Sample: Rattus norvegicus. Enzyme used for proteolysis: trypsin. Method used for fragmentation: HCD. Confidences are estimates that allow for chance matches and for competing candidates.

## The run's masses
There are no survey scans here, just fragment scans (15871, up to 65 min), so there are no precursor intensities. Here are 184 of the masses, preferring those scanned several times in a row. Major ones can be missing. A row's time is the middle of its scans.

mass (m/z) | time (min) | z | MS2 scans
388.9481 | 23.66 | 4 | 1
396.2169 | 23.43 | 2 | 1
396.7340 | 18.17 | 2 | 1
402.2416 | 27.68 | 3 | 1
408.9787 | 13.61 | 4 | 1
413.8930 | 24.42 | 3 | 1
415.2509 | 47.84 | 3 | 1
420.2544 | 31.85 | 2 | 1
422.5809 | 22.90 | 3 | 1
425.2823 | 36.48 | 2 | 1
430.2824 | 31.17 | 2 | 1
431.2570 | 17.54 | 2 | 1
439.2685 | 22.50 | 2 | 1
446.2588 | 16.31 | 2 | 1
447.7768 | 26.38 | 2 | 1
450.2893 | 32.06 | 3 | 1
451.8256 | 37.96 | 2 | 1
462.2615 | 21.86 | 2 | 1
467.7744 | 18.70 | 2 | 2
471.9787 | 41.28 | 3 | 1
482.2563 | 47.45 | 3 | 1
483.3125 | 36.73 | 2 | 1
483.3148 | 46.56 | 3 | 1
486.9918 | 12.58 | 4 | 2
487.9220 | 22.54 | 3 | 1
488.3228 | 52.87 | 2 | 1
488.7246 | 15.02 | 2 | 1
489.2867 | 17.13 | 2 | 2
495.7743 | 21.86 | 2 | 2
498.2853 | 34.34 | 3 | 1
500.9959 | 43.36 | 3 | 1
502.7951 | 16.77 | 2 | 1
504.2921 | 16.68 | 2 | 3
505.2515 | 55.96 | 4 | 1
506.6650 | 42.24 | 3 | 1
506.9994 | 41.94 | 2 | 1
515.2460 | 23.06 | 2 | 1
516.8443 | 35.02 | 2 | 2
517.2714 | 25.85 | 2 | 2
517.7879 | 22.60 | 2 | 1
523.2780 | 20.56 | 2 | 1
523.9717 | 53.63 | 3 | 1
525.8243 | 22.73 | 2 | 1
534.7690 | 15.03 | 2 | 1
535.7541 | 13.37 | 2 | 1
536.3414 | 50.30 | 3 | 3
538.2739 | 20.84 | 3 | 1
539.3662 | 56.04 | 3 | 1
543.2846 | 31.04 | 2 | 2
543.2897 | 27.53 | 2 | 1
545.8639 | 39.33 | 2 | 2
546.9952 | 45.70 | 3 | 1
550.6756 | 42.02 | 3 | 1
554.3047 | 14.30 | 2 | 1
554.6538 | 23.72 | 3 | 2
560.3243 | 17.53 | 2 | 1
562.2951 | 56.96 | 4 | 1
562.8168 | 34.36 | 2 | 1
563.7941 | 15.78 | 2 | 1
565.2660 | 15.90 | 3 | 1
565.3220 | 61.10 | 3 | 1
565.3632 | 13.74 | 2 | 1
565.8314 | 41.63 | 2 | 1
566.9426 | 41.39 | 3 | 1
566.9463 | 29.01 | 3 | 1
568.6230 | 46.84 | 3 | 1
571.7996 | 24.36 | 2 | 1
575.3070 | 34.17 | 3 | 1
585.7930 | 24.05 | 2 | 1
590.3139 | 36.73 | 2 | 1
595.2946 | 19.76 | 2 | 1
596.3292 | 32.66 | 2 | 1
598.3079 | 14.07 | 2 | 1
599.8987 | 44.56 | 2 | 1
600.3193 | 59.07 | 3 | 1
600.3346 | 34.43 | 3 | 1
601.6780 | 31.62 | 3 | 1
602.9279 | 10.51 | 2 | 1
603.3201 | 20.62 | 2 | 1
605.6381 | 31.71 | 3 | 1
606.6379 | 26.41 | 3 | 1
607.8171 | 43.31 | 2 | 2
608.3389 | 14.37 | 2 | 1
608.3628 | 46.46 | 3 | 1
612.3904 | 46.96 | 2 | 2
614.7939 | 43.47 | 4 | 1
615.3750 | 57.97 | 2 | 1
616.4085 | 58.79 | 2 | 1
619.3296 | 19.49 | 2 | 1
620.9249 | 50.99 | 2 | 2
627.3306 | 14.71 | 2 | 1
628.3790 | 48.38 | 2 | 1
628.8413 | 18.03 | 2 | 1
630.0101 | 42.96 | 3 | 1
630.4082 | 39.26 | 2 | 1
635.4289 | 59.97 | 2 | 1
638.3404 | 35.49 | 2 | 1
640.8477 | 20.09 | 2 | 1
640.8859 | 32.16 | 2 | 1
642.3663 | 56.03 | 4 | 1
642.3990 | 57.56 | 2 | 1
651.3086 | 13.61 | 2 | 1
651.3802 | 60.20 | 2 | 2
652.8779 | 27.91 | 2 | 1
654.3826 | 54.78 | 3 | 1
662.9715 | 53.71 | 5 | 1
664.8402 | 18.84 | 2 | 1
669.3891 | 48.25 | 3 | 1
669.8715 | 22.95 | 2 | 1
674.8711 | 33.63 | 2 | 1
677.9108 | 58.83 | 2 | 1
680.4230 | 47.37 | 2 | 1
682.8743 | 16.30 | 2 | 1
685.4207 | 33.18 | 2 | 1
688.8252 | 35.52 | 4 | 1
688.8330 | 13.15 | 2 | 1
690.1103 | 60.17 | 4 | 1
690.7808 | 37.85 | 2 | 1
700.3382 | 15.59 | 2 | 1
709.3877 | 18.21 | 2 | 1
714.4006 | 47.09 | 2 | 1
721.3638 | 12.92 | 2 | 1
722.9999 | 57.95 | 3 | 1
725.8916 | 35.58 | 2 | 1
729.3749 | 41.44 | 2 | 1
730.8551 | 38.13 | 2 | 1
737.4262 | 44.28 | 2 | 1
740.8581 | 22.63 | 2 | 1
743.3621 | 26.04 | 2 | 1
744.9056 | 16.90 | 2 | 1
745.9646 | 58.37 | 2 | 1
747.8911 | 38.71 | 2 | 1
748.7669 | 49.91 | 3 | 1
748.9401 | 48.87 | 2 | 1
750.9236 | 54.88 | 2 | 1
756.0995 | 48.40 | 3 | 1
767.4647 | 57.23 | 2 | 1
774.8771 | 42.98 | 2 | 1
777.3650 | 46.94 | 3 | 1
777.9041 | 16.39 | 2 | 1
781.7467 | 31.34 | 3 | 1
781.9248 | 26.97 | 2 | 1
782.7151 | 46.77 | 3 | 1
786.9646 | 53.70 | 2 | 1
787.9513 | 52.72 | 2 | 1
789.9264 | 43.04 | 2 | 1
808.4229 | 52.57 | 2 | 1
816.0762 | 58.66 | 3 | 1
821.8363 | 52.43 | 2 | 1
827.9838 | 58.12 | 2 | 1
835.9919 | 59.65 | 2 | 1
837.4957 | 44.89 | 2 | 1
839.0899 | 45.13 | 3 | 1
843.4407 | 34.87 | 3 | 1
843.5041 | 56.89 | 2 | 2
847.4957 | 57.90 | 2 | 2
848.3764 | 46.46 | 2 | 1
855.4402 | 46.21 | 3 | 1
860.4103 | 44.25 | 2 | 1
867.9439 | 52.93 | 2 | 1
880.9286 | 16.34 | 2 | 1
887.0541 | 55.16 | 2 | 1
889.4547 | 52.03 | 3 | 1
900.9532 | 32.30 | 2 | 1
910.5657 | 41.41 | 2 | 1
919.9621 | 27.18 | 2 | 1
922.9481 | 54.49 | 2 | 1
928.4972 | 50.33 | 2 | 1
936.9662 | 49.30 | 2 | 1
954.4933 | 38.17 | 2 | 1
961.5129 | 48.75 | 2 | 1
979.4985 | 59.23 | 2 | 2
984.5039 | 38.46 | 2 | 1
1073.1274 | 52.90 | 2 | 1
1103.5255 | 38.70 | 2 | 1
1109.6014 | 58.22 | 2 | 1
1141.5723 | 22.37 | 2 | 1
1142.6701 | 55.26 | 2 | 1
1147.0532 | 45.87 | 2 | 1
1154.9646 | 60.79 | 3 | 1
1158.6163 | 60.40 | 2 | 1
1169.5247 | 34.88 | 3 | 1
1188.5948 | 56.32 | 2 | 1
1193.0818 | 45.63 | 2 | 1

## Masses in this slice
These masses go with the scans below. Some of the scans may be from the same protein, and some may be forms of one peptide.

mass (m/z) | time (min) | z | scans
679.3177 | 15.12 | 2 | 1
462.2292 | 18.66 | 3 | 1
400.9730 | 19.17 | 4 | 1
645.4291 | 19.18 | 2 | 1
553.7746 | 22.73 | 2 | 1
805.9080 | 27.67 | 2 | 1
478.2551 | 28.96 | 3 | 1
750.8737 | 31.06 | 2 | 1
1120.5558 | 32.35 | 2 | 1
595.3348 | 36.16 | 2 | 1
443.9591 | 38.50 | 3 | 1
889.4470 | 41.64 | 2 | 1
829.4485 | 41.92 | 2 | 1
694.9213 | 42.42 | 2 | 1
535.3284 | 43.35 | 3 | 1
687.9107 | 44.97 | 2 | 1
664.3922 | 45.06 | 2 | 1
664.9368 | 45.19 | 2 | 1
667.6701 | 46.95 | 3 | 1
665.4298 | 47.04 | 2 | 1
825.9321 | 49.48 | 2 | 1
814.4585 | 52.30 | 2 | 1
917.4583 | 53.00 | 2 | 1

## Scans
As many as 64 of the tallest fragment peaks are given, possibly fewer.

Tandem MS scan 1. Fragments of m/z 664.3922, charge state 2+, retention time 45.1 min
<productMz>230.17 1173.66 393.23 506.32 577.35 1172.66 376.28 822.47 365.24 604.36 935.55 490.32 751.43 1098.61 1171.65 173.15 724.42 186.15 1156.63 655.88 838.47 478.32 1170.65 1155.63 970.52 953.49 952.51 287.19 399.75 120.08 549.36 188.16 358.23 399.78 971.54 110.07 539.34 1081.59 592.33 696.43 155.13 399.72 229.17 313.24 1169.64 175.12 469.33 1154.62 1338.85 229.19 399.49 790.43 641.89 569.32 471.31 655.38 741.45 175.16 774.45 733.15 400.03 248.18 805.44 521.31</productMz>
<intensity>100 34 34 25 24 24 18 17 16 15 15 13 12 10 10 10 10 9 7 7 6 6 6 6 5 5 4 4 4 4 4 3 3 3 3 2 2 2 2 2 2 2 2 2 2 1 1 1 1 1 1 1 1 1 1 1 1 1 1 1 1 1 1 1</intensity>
Peptide call: (+229.16)-YLAFNNK(+229.16) (confidence 0.99)
Source protein: GIMAP9 (Gimap9, Q3ZAV4)
Matched peaks: 120.08 -> imm(F); 230.17 -> intact tag; 365.24 -> a_1; 376.28 -> y_1; 393.23 -> b_1; 478.32 -> a_2; 490.32 -> y_2; 506.32 -> b_2; 549.36 -> a_3; 577.35 -> b_3; 604.36 -> y_3; 655.88 -> precursor-NH3^2; 696.43 -> a_4; 724.42 -> b_4; 751.43 -> y_4; 805.44 -> y_5-NH3; 822.47 -> y_5; 838.47 -> b_5; 935.55 -> y_6; 952.51 -> b_6

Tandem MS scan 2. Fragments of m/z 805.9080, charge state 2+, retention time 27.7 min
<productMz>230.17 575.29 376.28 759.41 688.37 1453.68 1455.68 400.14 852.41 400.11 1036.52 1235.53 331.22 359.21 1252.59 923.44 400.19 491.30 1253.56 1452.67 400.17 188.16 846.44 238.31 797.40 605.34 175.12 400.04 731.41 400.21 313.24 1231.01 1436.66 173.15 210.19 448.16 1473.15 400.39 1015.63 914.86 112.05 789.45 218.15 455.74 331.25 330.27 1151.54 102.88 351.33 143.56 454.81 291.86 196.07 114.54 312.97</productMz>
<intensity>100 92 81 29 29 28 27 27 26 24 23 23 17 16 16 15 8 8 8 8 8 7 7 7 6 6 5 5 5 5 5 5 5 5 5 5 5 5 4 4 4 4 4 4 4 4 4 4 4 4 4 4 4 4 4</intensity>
Peptide call: (+229.16)-ETDLASC(+57.02)NDK(+229.16) (confidence 0.99)
Source protein: BCLAF1 and THRAP3 family member 3 (Bclaf3, B2GUW9)
Matched peaks: 230.17 -> intact tag; 331.22 -> a_1; 359.21 -> b_1; 376.28 -> y_1; 491.30 -> y_2; 575.29 -> b_3; 605.34 -> y_3; 688.37 -> b_4; 731.41 -> a_5; 759.41 -> b_5; 797.40 -> precursor-NH3^2; 846.44 -> b_6; 852.41 -> y_5; 923.44 -> y_6; 1036.52 -> y_7; 1235.53 -> b_9; 1252.59 -> y_9

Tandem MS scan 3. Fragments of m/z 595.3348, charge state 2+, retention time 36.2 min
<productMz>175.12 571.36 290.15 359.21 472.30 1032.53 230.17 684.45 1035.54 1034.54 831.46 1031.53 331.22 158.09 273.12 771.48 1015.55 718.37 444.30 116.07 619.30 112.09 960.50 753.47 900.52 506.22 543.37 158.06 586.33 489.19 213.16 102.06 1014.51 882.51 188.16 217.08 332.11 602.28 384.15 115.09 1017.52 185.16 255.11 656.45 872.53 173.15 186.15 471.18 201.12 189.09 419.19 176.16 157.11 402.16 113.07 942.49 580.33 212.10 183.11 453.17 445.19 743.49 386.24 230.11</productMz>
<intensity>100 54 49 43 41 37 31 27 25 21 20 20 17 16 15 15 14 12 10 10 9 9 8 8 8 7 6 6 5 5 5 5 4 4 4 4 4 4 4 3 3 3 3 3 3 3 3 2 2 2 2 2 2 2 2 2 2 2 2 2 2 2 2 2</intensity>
Peptide call: (+229.16)-EIVLSEDR (confidence 0.80); alternatively (+229.16)-ELVLSEDR (confidence 0.20)
These differ only by I and L, which have the same mass.
Source protein: Beta-mannosidase (Manba, Q4FZV0) (or a close relative)
Matched peaks (first sequence): 102.06 -> imm(E); 112.09 -> imm(R-NH3); 157.11 -> y_1-H2O; 158.09 -> y_1-NH3; 175.12 -> y_1; 183.11 -> int(LS-H2O); 185.16 -> int(IV-CO); 189.09 -> int(SE-CO); 201.12 -> int(LS); 213.16 -> int(IV); 217.08 -> int(SE); 230.17 -> intact tag; 273.12 -> y_2-NH3; 290.15 -> y_2; 331.22 -> a_1; 332.11 -> int(SED); 359.21 -> b_1; 402.16 -> y_3-NH3; 419.19 -> y_3; 444.30 -> a_2; 445.19 -> int(LSED); 472.30 -> b_2; 489.19 -> y_4-NH3; 506.22 -> y_4; 543.37 -> a_3; 571.36 -> b_3; 586.33 -> precursor-H2O^2; 602.28 -> y_5-NH3; 619.30 -> y_5; 656.45 -> a_4; 684.45 -> b_4; 718.37 -> y_6; 743.49 -> a_5; 753.47 -> b_5-H2O; 771.48 -> b_5; 831.46 -> y_7; 872.53 -> a_6; 882.51 -> b_6-H2O; 900.52 -> b_6; 1015.55 -> b_7

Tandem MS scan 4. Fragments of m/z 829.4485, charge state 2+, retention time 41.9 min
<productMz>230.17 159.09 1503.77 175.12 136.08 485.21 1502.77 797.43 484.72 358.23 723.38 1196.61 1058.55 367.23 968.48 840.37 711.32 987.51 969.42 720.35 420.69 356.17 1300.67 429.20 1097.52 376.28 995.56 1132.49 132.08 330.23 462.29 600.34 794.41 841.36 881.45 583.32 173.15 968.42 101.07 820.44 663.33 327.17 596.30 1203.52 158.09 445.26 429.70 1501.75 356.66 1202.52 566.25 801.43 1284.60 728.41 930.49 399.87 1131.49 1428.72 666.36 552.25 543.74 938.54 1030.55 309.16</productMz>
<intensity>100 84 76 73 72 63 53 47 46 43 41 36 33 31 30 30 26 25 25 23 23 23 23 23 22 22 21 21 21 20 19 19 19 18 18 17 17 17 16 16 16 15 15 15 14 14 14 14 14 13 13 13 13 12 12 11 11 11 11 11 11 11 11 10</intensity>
Peptide call: (+229.16)-QSW(+31.99)GPLGAPTQVR (confidence 0.90)
Source protein: Coiled-coil domain-containing protein 22 (Ccdc22, P86182)
Matched peaks: 101.07 -> imm(Q); 158.09 -> y_1-NH3; 159.09 -> imm(W); 175.12 -> y_1; 230.17 -> intact tag; 309.16 -> int(PTQ-H2O); 327.17 -> int(PTQ); 330.23 -> a_1; 358.23 -> b_1; 445.26 -> b_2; 583.32 -> y_5-NH3; 600.34 -> y_5; 663.33 -> b_3; 720.35 -> b_4; 728.41 -> y_7; 820.44 -> precursor-H2O^2; 930.49 -> b_6; 938.54 -> y_9; 987.51 -> b_7; 995.56 -> y_10; 1030.55 -> a_8; 1058.55 -> b_8; 1196.61 -> y_11-NH3; 1300.67 -> y_12

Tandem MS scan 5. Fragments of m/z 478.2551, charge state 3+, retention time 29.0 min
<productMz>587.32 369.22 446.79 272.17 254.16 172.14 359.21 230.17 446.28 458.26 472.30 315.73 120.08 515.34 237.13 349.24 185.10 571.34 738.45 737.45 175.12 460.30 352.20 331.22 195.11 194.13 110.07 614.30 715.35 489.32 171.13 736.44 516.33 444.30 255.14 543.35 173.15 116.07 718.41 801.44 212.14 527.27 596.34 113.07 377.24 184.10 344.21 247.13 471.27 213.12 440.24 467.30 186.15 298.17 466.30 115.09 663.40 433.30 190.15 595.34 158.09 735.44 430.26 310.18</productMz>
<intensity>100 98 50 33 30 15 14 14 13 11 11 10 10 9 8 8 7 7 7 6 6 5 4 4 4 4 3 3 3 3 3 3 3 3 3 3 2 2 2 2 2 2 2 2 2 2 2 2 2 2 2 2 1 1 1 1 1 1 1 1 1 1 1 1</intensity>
Peptide call: (+229.16)-NNLFTSSAGHR (confidence 0.90)
Source protein: Collagen alpha-3(VI) chain (Col6a3, A0A8I6AHL9)
Matched peaks: 110.07 -> imm(H); 120.08 -> imm(F); 158.09 -> y_1-NH3; 175.12 -> y_1; 185.10 -> y_3^2; 230.17 -> intact tag; 344.21 -> b_1; 430.26 -> a_2; 440.24 -> y_4; 458.26 -> b_2; 527.27 -> y_5; 543.35 -> a_3; 571.34 -> b_3; 614.30 -> y_6; 715.35 -> y_7; 718.41 -> b_4; 801.44 -> b_5-H2O

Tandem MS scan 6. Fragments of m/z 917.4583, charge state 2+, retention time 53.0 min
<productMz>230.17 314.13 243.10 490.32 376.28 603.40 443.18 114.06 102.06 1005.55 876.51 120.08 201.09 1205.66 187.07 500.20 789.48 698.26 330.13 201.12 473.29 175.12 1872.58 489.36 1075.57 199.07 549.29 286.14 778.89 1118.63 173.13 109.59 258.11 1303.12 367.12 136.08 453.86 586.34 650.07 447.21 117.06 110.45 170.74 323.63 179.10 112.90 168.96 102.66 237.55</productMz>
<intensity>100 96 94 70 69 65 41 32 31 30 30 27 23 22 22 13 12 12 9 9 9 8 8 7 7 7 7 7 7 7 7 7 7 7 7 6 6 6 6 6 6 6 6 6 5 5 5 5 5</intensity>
Peptide call: (+42.01)-AEAEGESLESWLNK(+229.16) (confidence 0.99)
Source protein: ADP-ribosylation factor-binding protein GGA3 (Gga3, A0A0G2JV04)
Matched peaks: 102.06 -> imm(E); 114.06 -> b_1; 173.13 -> int(SL-CO); 187.07 -> int(EG); 201.09 -> int(EA); 201.12 -> int(SL); 230.17 -> intact tag; 243.10 -> b_2; 258.11 -> int(AEG); 286.14 -> a_3; 314.13 -> b_3; 330.13 -> int(EAE); 376.28 -> y_1; 443.18 -> b_4; 473.29 -> y_2-NH3; 490.32 -> y_2; 500.20 -> b_5; 603.40 -> y_3; 698.26 -> b_7-H2O; 789.48 -> y_4; 876.51 -> y_5; 1005.55 -> y_6; 1118.63 -> y_7

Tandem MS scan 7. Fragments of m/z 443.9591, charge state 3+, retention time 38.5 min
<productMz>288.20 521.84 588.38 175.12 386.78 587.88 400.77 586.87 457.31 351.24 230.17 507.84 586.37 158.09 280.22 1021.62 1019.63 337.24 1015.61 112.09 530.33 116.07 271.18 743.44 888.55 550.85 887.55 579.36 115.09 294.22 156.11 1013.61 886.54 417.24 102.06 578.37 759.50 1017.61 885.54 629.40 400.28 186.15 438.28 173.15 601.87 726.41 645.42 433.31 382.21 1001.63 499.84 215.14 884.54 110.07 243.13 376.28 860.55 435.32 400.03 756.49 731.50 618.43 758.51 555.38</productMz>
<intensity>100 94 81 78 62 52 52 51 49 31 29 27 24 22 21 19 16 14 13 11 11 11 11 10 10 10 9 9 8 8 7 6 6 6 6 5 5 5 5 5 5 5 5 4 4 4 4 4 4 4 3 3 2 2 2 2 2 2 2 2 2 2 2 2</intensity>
Peptide call: (+229.16)-K(+229.16)NVLELR (confidence 0.99)
Source protein: Rho GTPase-activating protein 27 (Arhgap27, Q6TLK4)
Matched peaks: 102.06 -> imm(E); 112.09 -> imm(R-NH3); 158.09 -> y_1-NH3; 175.12 -> y_1; 215.14 -> int(LE-CO); 230.17 -> intact tag; 243.13 -> int(LE); 271.18 -> y_2-NH3; 288.20 -> y_2; 294.22 -> b_1^2; 351.24 -> b_2^2; 400.77 -> b_3^2; 417.24 -> y_3; 438.28 -> precursor-NH3^3; 457.31 -> b_4^2; 521.84 -> b_5^2; 530.33 -> y_4; 578.37 -> b_6^2; 629.40 -> y_5; 726.41 -> y_6-NH3; 743.44 -> y_6

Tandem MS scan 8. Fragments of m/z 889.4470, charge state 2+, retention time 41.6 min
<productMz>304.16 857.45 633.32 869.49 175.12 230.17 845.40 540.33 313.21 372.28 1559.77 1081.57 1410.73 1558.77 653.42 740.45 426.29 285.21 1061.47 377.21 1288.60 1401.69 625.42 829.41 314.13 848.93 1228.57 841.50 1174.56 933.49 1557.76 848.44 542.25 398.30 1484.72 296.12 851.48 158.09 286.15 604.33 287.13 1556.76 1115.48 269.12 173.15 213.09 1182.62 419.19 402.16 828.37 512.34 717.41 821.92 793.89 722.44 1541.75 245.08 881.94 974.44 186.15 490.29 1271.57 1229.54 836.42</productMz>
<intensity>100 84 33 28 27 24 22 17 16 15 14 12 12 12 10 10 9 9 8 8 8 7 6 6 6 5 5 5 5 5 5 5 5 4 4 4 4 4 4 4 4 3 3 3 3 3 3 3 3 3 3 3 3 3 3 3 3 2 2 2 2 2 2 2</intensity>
Peptide call: (+229.16)-M(+15.99)INLSEPDTIDER (confidence 0.99)
Source protein: Plastin 1 (Pls1, A0A0G2QC04)
Matched peaks: 158.09 -> y_1-NH3; 175.12 -> y_1; 213.09 -> int(PD); 230.17 -> intact tag; 245.08 -> int(DE); 286.15 -> y_2-H2O; 287.13 -> y_2-NH3; 296.12 -> int(SEP-H2O); 304.16 -> y_2; 314.13 -> int(SEP); 377.21 -> b_1; 402.16 -> y_3-NH3; 419.19 -> y_3; 426.29 -> b_2-CH4SO; 490.29 -> b_2; 540.33 -> b_3-CH4SO; 542.25 -> int(PDTID); 604.33 -> b_3; 633.32 -> y_5; 653.42 -> b_4-CH4SO; 717.41 -> b_4; 740.45 -> b_5-CH4SO; 828.37 -> y_7-NH3; 845.40 -> y_7; 857.45 -> precursor-CH4SO^2; 869.49 -> b_6-CH4SO; 933.49 -> b_6; 974.44 -> y_8; 1061.47 -> y_9; 1081.57 -> b_8-CH4SO; 1174.56 -> y_10; 1182.62 -> b_9-CH4SO; 1271.57 -> y_11-NH3; 1288.60 -> y_11; 1401.69 -> y_12; 1410.73 -> b_11-CH4SO

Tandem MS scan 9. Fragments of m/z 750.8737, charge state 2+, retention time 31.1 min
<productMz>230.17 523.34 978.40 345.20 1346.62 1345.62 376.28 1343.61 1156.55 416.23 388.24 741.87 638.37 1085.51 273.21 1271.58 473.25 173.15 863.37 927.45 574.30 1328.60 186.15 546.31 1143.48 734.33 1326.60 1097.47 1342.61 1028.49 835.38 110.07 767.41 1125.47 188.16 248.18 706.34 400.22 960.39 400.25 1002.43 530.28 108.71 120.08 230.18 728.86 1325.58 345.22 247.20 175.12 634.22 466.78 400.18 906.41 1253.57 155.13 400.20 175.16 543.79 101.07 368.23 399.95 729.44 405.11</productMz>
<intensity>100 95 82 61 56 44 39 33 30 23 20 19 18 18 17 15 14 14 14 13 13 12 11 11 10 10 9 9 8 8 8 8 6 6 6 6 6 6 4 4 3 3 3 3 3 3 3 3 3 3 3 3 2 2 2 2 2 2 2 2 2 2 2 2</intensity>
Peptide call: (+229.16)-DAGTC(+57.02)EDFK(+229.16) (confidence 0.99)
Source protein: Collagen alpha-3(VI) chain (Col6a3, A0A8I6AHL9)
Matched peaks: 120.08 -> imm(F); 230.17 -> intact tag; 345.20 -> b_1; 376.28 -> y_1; 388.24 -> a_2; 405.11 -> int(C(+57.02)ED); 416.23 -> b_2; 473.25 -> b_3; 523.34 -> y_2; 546.31 -> a_4; 574.30 -> b_4; 638.37 -> y_3; 706.34 -> a_5; 734.33 -> b_5; 741.87 -> precursor-H2O^2; 767.41 -> y_4; 835.38 -> a_6; 863.37 -> b_6; 927.45 -> y_5; 960.39 -> b_7-H2O; 978.40 -> b_7; 1028.49 -> y_6; 1085.51 -> y_7; 1097.47 -> a_8; 1125.47 -> b_8; 1156.55 -> y_8

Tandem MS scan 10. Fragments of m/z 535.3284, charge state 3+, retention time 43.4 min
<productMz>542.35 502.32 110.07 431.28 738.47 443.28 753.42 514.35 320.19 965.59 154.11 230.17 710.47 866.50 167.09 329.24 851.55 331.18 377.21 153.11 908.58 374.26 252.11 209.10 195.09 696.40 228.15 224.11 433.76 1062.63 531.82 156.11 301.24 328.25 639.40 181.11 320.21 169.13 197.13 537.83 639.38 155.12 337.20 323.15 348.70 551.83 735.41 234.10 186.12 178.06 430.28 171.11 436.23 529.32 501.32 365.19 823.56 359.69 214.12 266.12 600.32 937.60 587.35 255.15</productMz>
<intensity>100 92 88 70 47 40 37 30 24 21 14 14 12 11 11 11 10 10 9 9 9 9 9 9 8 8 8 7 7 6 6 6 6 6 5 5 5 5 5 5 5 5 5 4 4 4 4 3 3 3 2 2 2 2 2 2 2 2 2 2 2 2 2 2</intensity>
Peptide call: unidentified

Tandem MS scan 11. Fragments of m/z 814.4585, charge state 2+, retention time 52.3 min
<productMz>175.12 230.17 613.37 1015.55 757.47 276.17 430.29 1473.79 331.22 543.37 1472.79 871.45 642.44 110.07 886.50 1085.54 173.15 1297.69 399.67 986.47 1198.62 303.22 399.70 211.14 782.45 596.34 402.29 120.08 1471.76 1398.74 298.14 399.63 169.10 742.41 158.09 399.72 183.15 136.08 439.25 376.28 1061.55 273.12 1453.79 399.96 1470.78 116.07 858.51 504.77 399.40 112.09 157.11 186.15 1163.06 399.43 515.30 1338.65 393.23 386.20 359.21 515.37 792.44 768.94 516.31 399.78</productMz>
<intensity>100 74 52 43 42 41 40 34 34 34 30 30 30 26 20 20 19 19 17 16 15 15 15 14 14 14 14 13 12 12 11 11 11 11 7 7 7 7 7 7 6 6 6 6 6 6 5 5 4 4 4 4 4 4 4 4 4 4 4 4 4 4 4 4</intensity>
Peptide call: (+229.16)-TVLVDEEPLLDR (confidence 0.99)
Source protein: Diacylglycerol kinase theta (Dgkq, D3ZEY4)
Matched peaks: 112.09 -> imm(R-NH3); 157.11 -> y_1-H2O; 158.09 -> y_1-NH3; 175.12 -> y_1; 183.15 -> int(PL-CO); 211.14 -> int(PL); 230.17 -> intact tag; 273.12 -> y_2-NH3; 303.22 -> a_1; 331.22 -> b_1; 386.20 -> y_3-NH3; 402.29 -> a_2; 430.29 -> b_2; 439.25 -> int(PLLD); 515.37 -> a_3; 516.31 -> y_4; 543.37 -> b_3; 596.34 -> y_5-NH3; 613.37 -> y_5; 642.44 -> b_4; 742.41 -> y_6; 757.47 -> b_5; 858.51 -> a_6; 871.45 -> y_7; 886.50 -> b_6; 986.47 -> y_8; 1015.55 -> b_7; 1085.54 -> y_9; 1198.62 -> y_10; 1297.69 -> y_11; 1453.79 -> b_11

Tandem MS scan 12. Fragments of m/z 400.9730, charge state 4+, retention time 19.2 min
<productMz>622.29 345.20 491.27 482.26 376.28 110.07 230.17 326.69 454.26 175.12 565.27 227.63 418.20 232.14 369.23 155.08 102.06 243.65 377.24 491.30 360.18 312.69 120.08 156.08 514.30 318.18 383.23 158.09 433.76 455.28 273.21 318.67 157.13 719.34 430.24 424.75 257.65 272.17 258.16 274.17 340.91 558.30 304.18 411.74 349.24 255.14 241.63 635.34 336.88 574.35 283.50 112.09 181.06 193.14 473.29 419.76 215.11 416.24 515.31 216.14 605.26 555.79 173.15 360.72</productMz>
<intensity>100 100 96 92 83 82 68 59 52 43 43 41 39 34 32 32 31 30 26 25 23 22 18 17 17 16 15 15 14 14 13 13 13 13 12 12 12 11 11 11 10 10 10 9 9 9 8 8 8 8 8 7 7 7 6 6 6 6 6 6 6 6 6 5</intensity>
Peptide call: (+229.16)-REHLTDEDK(+229.16) (confidence 0.99)
Source protein: Plastin 1 (Pls1, A0A0G2QC04)
Matched peaks: 102.06 -> imm(E); 110.07 -> imm(H); 112.09 -> imm(R-NH3); 230.17 -> intact tag; 258.16 -> b_2^2; 318.18 -> b_3-NH3^2; 326.69 -> b_3^2; 376.28 -> y_1; 383.23 -> b_4^2; 424.75 -> b_5-H2O^2; 433.76 -> b_5^2; 473.29 -> y_2-H2O; 491.27 -> b_6^2; 491.30 -> y_2; 515.31 -> b_2; 555.79 -> b_7^2; 635.34 -> b_3-NH3

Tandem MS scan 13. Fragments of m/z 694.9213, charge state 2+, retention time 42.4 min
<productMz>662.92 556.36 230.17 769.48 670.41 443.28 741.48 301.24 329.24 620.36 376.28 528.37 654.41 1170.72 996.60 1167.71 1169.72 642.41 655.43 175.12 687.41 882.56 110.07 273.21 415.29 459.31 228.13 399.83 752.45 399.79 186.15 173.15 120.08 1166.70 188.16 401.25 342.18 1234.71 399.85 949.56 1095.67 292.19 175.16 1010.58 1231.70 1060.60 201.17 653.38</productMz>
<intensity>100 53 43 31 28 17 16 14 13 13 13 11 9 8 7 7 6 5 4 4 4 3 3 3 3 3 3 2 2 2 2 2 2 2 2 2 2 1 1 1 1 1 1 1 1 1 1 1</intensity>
Peptide call: (+229.16)-VNINVPM(+15.99)K(+229.16) (confidence 0.99)
Source protein: Cullin-1 (Cul1, A0A8I5Y0H0)
Matched peaks: 228.13 -> int(NI); 230.17 -> intact tag; 301.24 -> a_1; 329.24 -> b_1; 342.18 -> int(NIN); 376.28 -> y_1; 415.29 -> a_2; 443.28 -> b_2; 459.31 -> y_2-CH4SO; 528.37 -> a_3; 556.36 -> b_3; 620.36 -> y_3; 642.41 -> a_4; 653.38 -> b_4-NH3; 655.43 -> y_4-CH4SO; 662.92 -> precursor-CH4SO^2; 670.41 -> b_4; 741.48 -> a_5; 752.45 -> b_5-NH3; 769.48 -> b_5; 882.56 -> y_6-CH4SO; 949.56 -> b_7-CH4SO; 996.60 -> y_7-CH4SO; 1060.60 -> y_7

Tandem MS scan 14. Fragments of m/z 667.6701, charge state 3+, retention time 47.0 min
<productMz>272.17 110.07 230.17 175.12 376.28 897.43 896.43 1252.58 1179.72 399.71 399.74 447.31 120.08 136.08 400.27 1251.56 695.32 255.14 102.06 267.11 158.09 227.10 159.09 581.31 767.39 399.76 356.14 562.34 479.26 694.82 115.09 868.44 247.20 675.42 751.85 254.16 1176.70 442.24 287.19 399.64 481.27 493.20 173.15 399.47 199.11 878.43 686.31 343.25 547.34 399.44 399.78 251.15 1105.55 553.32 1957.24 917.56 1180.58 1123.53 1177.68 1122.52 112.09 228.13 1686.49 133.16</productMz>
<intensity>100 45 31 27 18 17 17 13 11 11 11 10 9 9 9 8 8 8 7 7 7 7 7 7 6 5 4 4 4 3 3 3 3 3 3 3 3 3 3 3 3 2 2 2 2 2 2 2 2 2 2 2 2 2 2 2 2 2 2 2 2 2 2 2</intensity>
Peptide call: (+229.16)-YSTWEPEEHILDPR (confidence 0.99)
Source protein: Chromobox protein homolog 7 (Cbx7, P60889)
Matched peaks: 102.06 -> imm(E); 110.07 -> imm(H); 112.09 -> imm(R-NH3); 136.08 -> imm(Y); 158.09 -> y_1-NH3; 159.09 -> imm(W); 175.12 -> y_1; 199.11 -> int(EP-CO); 227.10 -> int(EP); 230.17 -> intact tag; 251.15 -> int(HI); 254.16 -> y_2-H2O; 255.14 -> y_2-NH3; 267.11 -> int(EH); 272.17 -> y_2; 356.14 -> int(EPE); 479.26 -> int(HILD); 493.20 -> int(PEEH); 553.32 -> a_3; 581.31 -> b_3; 694.82 -> b_9^2; 767.39 -> b_4; 868.44 -> a_5; 878.43 -> b_5-H2O; 896.43 -> b_5; 897.43 -> b_5+i; 1105.55 -> y_9; 1122.52 -> b_7; 1123.53 -> b_7+i; 1251.56 -> b_8

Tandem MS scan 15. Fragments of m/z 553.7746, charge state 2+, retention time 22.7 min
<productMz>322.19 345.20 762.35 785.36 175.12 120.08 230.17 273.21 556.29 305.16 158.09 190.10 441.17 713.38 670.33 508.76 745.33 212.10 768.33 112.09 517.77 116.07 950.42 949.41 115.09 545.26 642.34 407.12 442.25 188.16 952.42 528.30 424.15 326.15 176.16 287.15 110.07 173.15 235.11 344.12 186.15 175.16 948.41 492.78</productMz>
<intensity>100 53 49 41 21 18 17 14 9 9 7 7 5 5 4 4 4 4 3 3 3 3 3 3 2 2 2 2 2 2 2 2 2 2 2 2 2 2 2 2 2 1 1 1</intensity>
Peptide call: (+229.16)-DPNNDFR (confidence 0.99)
Source protein: Thioredoxin domain-containing protein 17 (Txndc17, B0K010)
Matched peaks: 112.09 -> imm(R-NH3); 120.08 -> imm(F); 158.09 -> y_1-NH3; 175.12 -> y_1; 212.10 -> int(PN); 230.17 -> intact tag; 305.16 -> y_2-NH3; 322.19 -> y_2; 326.15 -> int(PNN); 344.12 -> int(NND); 345.20 -> b_1; 441.17 -> int(PNND); 442.25 -> b_2; 528.30 -> a_3; 545.26 -> precursor-NH3^2; 556.29 -> b_3; 642.34 -> a_4; 670.33 -> b_4; 745.33 -> y_6-NH3; 762.35 -> y_6; 768.33 -> b_5-NH3; 785.36 -> b_5

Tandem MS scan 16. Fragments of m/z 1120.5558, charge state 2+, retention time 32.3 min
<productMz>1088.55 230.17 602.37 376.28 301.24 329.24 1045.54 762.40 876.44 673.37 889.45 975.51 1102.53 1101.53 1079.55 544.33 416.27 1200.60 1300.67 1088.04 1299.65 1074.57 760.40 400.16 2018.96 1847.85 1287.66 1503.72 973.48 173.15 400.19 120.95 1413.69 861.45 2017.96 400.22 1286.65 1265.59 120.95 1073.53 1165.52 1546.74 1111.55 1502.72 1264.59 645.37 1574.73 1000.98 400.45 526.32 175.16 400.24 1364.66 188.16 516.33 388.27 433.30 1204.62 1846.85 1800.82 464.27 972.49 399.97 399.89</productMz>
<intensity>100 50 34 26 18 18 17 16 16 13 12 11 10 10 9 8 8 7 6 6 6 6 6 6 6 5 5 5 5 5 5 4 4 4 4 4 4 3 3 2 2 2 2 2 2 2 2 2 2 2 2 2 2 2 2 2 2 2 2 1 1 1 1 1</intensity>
Peptide call: (+229.16)-VSQESEM(+15.99)EVVNC(+57.02)PEK(+229.16) as its M+1 isotope (confidence 0.99)
Source protein: T-cell surface antigen CD2 (Cd2, P08921)
Matched peaks: 230.17 -> intact tag; 301.24 -> a_1; 329.24 -> b_1; 376.28 -> y_1; 388.27 -> a_2; 416.27 -> b_2; 516.33 -> a_3; 526.32 -> b_3-H2O; 544.33 -> b_3; 602.37 -> y_3; 645.37 -> a_4; 673.37 -> b_4; 760.40 -> b_5; 762.40 -> y_4; 861.45 -> a_6; 876.44 -> y_5; 889.45 -> b_6; 972.49 -> b_7-CH4SO; 975.51 -> y_6; 1074.57 -> y_7; 1088.04 -> precursor-CH4SO^2; 1088.55 -> precursor-CH4SO^2+i; 1101.53 -> b_8-CH4SO; 1102.53 -> b_8-CH4SO+i; 1111.55 -> precursor-NH3^2; 1165.52 -> b_8; 1200.60 -> b_9-CH4SO; 1264.59 -> b_9; 1265.59 -> b_9+i; 1299.65 -> b_10-CH4SO; 1300.67 -> b_10-CH4SO+i; 1502.72 -> y_11-CH4SO; 1503.72 -> y_11-CH4SO+i; 1846.85 -> y_14-CH4SO; 1847.85 -> y_14-CH4SO+i

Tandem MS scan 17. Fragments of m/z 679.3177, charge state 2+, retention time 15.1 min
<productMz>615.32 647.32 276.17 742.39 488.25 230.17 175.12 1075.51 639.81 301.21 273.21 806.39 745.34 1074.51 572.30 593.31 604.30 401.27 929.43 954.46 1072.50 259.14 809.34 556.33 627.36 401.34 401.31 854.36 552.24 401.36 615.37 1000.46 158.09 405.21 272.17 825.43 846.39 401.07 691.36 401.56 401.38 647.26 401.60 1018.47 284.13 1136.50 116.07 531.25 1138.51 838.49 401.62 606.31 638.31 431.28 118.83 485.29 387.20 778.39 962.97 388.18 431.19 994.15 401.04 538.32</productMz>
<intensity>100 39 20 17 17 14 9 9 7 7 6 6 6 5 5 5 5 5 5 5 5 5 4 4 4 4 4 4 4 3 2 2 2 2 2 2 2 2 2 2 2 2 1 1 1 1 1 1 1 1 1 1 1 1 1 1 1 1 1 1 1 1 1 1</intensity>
Peptide call: (+229.16)-AM(+15.99)TAADM(+15.99)ETR (confidence 0.99)
Source protein: Calpain-5 (Capn5, Q8R4C0)
Matched peaks: 158.09 -> y_1-NH3; 175.12 -> y_1; 230.17 -> intact tag; 259.14 -> y_2-NH3; 273.21 -> a_1; 276.17 -> y_2; 301.21 -> b_1; 387.20 -> y_3-H2O; 388.18 -> y_3-NH3; 405.21 -> y_3; 485.29 -> b_3-CH4SO; 488.25 -> y_4-CH4SO; 552.24 -> y_4; 556.33 -> b_4-CH4SO; 627.36 -> b_5-CH4SO; 647.32 -> precursor-CH4SO^2; 691.36 -> b_5; 742.39 -> b_6-CH4SO; 745.34 -> y_7-CH4SO; 778.39 -> a_6; 806.39 -> b_6; 809.34 -> y_7; 846.39 -> y_8-CH4SO; 1018.47 -> b_8-CH4SO

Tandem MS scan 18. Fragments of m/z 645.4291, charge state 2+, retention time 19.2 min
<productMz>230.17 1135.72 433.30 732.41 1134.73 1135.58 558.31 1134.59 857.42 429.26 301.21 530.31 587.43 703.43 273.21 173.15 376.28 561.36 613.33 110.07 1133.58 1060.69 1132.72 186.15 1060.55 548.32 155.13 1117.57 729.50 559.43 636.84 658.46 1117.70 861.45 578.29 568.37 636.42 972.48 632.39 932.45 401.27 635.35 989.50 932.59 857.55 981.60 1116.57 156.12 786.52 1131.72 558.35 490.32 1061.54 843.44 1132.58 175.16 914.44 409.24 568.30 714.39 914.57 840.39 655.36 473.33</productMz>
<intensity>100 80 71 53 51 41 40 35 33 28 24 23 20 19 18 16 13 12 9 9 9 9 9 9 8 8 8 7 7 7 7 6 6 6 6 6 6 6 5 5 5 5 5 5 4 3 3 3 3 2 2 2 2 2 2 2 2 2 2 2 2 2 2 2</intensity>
Peptide call: (+229.16)-K(+229.16)AAGAGK(+229.16) (confidence 0.99)
Source protein: Elongation factor 1-alpha 1 (Eef1a1, P62630)
Matched peaks: 230.17 -> intact tag; 376.28 -> y_1; 433.30 -> y_2; 559.43 -> a_1; 561.36 -> y_4; 587.43 -> b_1; 632.39 -> y_5; 636.42 -> precursor-H2O^2; 658.46 -> b_2; 703.43 -> y_6; 729.50 -> b_3; 786.52 -> b_4; 857.55 -> b_5; 914.57 -> b_6

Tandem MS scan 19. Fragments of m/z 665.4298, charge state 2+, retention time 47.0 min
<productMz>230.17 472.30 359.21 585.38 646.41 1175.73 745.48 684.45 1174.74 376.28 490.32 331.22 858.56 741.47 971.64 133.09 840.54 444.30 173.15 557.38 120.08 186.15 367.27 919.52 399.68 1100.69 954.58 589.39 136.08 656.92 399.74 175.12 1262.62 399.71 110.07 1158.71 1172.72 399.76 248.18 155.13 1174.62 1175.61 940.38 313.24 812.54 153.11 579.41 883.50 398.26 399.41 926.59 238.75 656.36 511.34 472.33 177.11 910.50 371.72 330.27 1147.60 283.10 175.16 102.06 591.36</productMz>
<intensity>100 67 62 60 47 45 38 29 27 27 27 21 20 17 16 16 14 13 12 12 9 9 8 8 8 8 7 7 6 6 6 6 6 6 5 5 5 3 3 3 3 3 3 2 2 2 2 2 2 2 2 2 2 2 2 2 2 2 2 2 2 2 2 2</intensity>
Peptide call: (+229.16)-Q(+0.98)LIVGVNK(+229.16) (confidence 0.85); alternatively (+229.16)-Q(+0.98)ILVGVNK(+229.16) (confidence 0.10)
These differ only by I and L, which have the same mass.
Source protein: Elongation factor 1-alpha 1 (Eef1a1, P62630) (or a close relative)
Matched peaks (first sequence): 230.17 -> intact tag; 331.22 -> a_1; 359.21 -> b_1; 376.28 -> y_1; 444.30 -> a_2; 472.30 -> b_2; 490.32 -> y_2; 557.38 -> a_3; 585.38 -> b_3; 589.39 -> y_3; 646.41 -> y_4; 656.92 -> precursor-NH3^2; 684.45 -> b_4; 741.47 -> b_5; 745.48 -> y_5; 812.54 -> a_6; 840.54 -> b_6; 858.56 -> y_6; 926.59 -> a_7; 954.58 -> b_7; 971.64 -> y_7

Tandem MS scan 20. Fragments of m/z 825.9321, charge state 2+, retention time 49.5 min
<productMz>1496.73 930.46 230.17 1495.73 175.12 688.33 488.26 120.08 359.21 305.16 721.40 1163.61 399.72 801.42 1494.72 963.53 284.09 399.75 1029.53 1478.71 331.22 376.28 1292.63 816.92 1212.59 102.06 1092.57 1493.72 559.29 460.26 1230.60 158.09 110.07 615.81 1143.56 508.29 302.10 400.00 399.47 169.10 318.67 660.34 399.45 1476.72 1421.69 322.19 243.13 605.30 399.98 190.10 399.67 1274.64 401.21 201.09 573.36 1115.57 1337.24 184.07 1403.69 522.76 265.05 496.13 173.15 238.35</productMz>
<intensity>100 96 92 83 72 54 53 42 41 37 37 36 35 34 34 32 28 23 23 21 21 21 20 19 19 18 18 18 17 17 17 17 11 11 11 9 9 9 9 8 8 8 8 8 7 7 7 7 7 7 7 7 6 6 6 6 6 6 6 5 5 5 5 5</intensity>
Peptide call: (+229.16)-EEAELEVNSVFR (confidence 0.99)
Source protein: UMP-CMP kinase 2, mitochondrial (Cmpk2, D3ZC63)
Matched peaks: 102.06 -> imm(E); 120.08 -> imm(F); 158.09 -> y_1-NH3; 175.12 -> y_1; 201.09 -> int(EA); 230.17 -> intact tag; 243.13 -> int(EL); 305.16 -> y_2-NH3; 322.19 -> y_2; 331.22 -> a_1; 359.21 -> b_1; 460.26 -> a_2; 488.26 -> b_2; 508.29 -> y_4; 559.29 -> b_3; 605.30 -> y_5-NH3; 660.34 -> a_4; 688.33 -> b_4; 721.40 -> y_6; 801.42 -> b_5; 816.92 -> precursor-H2O^2; 930.46 -> b_6; 963.53 -> y_8; 1029.53 -> b_7; 1092.57 -> y_9; 1115.57 -> a_8; 1143.56 -> b_8; 1163.61 -> y_10; 1212.59 -> b_9-H2O; 1230.60 -> b_9; 1274.64 -> y_11-H2O; 1292.63 -> y_11

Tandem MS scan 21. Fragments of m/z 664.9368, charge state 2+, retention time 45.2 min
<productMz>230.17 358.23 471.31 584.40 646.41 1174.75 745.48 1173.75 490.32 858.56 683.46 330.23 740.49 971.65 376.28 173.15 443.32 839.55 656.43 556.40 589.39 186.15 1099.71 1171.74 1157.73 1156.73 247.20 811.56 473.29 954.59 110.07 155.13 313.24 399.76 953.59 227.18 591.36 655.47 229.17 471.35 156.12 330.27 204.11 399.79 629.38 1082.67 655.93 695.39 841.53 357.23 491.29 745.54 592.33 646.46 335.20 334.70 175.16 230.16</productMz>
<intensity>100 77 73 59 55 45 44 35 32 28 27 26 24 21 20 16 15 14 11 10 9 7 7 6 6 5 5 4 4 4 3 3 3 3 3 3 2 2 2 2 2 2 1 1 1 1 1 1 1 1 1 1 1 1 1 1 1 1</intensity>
Against scan 19, this peptide measures about 0.99 Da lighter. The peaks in common include scan 19's y_1, y_2, y_3, y_4, y_5, y_6 and y_7. Moved by the same mass: scan 19's b_1 to 358.23, b_2 to 471.31, b_3 to 584.40, b_4 to 683.46, b_5 to 740.49.
Peptide call: (+229.16)-QLIVGVNK(+229.16) (confidence 0.85); alternatively (+229.16)-QILVGVNK(+229.16) (confidence 0.15)
These differ only by I and L, which have the same mass.
Source protein: Elongation factor 1-alpha 1 (Eef1a1, P62630) (or a close relative)
Matched peaks (first sequence): 227.18 -> int(LI); 230.17 -> intact tag; 330.23 -> a_1; 358.23 -> b_1; 376.28 -> y_1; 443.32 -> a_2; 471.31 -> b_2; 473.29 -> y_2-NH3; 490.32 -> y_2; 556.40 -> a_3; 584.40 -> b_3; 589.39 -> y_3; 629.38 -> y_4-NH3; 646.41 -> y_4; 655.47 -> a_4; 655.93 -> precursor-H2O^2; 656.43 -> precursor-NH3^2; 683.46 -> b_4; 740.49 -> b_5; 745.48 -> y_5; 811.56 -> a_6; 839.55 -> b_6; 841.53 -> y_6-NH3; 858.56 -> y_6; 953.59 -> b_7; 971.65 -> y_7

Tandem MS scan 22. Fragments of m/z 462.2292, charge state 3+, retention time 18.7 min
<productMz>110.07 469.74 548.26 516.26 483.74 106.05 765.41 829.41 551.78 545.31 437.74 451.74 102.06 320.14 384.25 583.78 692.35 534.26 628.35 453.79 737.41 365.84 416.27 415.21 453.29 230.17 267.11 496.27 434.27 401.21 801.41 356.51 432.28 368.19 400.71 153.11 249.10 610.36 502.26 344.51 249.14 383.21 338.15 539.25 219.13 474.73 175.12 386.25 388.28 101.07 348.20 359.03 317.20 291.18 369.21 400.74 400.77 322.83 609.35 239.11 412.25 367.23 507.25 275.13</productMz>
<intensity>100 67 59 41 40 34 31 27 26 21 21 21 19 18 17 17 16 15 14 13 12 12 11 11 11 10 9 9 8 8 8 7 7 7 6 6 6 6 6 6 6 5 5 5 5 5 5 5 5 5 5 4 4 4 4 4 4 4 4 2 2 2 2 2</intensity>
Peptide call: (+229.16)-SVEM(+15.99)HHEALS (confidence 0.99)
Source protein: Elongation factor 1-alpha 1 (Eef1a1, P62630) (or a close relative)
Matched peaks: 102.06 -> imm(E); 106.05 -> y_1; 110.07 -> imm(H); 219.13 -> y_2; 230.17 -> intact tag; 239.11 -> int(HE-CO); 249.10 -> int(HE-H2O); 267.11 -> int(HE); 275.13 -> int(HH); 317.20 -> b_1; 320.14 -> int(HEA-H2O); 338.15 -> int(HEA); 388.28 -> a_2; 415.21 -> b_5^2; 416.27 -> b_2; 474.73 -> b_6-H2O^2; 483.74 -> b_6^2; 539.25 -> b_7-H2O^2; 545.31 -> b_3; 548.26 -> b_7^2; 583.78 -> b_8^2; 628.35 -> b_4-CH4SO; 692.35 -> b_4; 765.41 -> b_5-CH4SO; 801.41 -> a_5; 829.41 -> b_5

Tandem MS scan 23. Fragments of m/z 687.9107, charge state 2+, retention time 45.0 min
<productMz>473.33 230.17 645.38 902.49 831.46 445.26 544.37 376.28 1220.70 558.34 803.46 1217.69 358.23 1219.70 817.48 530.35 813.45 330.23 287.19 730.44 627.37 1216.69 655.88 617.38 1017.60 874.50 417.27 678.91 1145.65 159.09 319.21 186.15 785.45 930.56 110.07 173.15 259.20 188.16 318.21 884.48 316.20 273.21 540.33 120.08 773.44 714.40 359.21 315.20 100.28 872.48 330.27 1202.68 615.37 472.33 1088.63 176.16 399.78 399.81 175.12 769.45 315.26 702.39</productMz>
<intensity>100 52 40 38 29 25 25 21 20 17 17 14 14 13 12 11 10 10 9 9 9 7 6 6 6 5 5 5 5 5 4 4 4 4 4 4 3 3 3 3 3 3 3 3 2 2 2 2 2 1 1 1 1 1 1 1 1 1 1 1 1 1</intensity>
Peptide call: (+229.16)-GASLSWAPK(+229.16) (confidence 0.99)
Source protein: Rho GTPase-activating protein 27 (Arhgap27, Q6TLK4)
Matched peaks: 159.09 -> imm(W); 230.17 -> intact tag; 259.20 -> a_1; 287.19 -> b_1; 330.23 -> a_2; 358.23 -> b_2; 376.28 -> y_1; 417.27 -> a_3; 445.26 -> b_3; 473.33 -> y_2; 530.35 -> a_4; 540.33 -> b_4-H2O; 544.37 -> y_3; 558.34 -> b_4; 617.38 -> a_5; 627.37 -> b_5-H2O; 645.38 -> b_5; 678.91 -> precursor-H2O^2; 730.44 -> y_4; 803.46 -> a_6; 813.45 -> b_6-H2O; 817.48 -> y_5; 831.46 -> b_6; 874.50 -> a_7; 884.48 -> b_7-H2O; 902.49 -> b_7; 930.56 -> y_6; 1017.60 -> y_7; 1088.63 -> y_8

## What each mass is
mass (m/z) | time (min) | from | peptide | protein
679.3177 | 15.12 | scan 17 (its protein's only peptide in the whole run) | (+229.16)-AM(+15.99)TAADM(+15.99)ETR | Capn5 (rests on one peptide)
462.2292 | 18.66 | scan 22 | (+229.16)-SVEM(+15.99)HHEALS | Eef1a1 (or a close relative)
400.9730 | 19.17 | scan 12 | (+229.16)-REHLTDEDK(+229.16) | Pls1
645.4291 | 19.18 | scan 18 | (+229.16)-K(+229.16)AAGAGK(+229.16) | Eef1a1
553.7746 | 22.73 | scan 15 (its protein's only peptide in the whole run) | (+229.16)-DPNNDFR | Txndc17 (rests on one peptide)
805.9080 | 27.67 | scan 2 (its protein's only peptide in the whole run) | (+229.16)-ETDLASC(+57.02)NDK(+229.16) | Bclaf3 (rests on one peptide)
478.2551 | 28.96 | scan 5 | (+229.16)-NNLFTSSAGHR | Col6a3
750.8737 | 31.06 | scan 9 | (+229.16)-DAGTC(+57.02)EDFK(+229.16) | Col6a3
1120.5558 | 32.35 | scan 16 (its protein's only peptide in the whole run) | (+229.16)-VSQESEM(+15.99)EVVNC(+57.02)PEK(+229.16) as its M+1 isotope | Cd2 (rests on one peptide)
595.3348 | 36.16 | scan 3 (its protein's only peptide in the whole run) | (+229.16)-EIVLSEDR (I or L uncertain) | Manba (or a close relative) (rests on one peptide)
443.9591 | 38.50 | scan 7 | (+229.16)-K(+229.16)NVLELR | Arhgap27
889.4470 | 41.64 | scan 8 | (+229.16)-M(+15.99)INLSEPDTIDER | Pls1
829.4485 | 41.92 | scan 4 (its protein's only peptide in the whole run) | (+229.16)-QSW(+31.99)GPLGAPTQVR | Ccdc22 (rests on one peptide)
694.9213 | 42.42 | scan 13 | (+229.16)-VNINVPM(+15.99)K(+229.16) | Cul1
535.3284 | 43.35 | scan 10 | unlabelled | -
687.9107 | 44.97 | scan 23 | (+229.16)-GASLSWAPK(+229.16) | Arhgap27
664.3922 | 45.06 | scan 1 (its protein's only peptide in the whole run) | (+229.16)-YLAFNNK(+229.16) | Gimap9 (rests on one peptide)
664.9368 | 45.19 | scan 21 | (+229.16)-QLIVGVNK(+229.16) | Eef1a1 (or a close relative)
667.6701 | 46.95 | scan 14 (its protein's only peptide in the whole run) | (+229.16)-YSTWEPEEHILDPR | Cbx7 (rests on one peptide)
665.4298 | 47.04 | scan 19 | (+229.16)-Q(+0.98)LIVGVNK(+229.16) | Eef1a1 (or a close relative)
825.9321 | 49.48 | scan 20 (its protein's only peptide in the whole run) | (+229.16)-EEAELEVNSVFR | Cmpk2 (rests on one peptide)
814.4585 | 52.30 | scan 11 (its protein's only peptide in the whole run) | (+229.16)-TVLVDEEPLLDR | Dgkq (rests on one peptide)
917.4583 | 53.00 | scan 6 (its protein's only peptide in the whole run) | (+42.01)-AEAEGESLESWLNK(+229.16) | Gga3 (rests on one peptide)

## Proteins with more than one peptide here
- Scans 5 and 9: 2 peptides of Collagen alpha-3(VI) chain (Col6a3, A0A8I6AHL9). These scans cover residues 534-544 and 3265-3273 of its 3316 residues.
- Scans 7 and 23: 2 peptides of Rho GTPase-activating protein 27 (Arhgap27, Q6TLK4). These scans cover residues 544-552 and 558-564 of its 869 residues.
- Scans 8 and 12: 2 peptides of Plastin 1 (Pls1, A0A0G2QC04). These scans cover residues 168-180 and 580-588 of its 637 residues.
- Scans 18, 19, 21 and 22: 3 peptides of Elongation factor 1-alpha 1 (Eef1a1, P62630). These scans cover residues 147-154, 291-300 and 444-450 of its 462 residues. 2 of the peptides could also come from a close relative.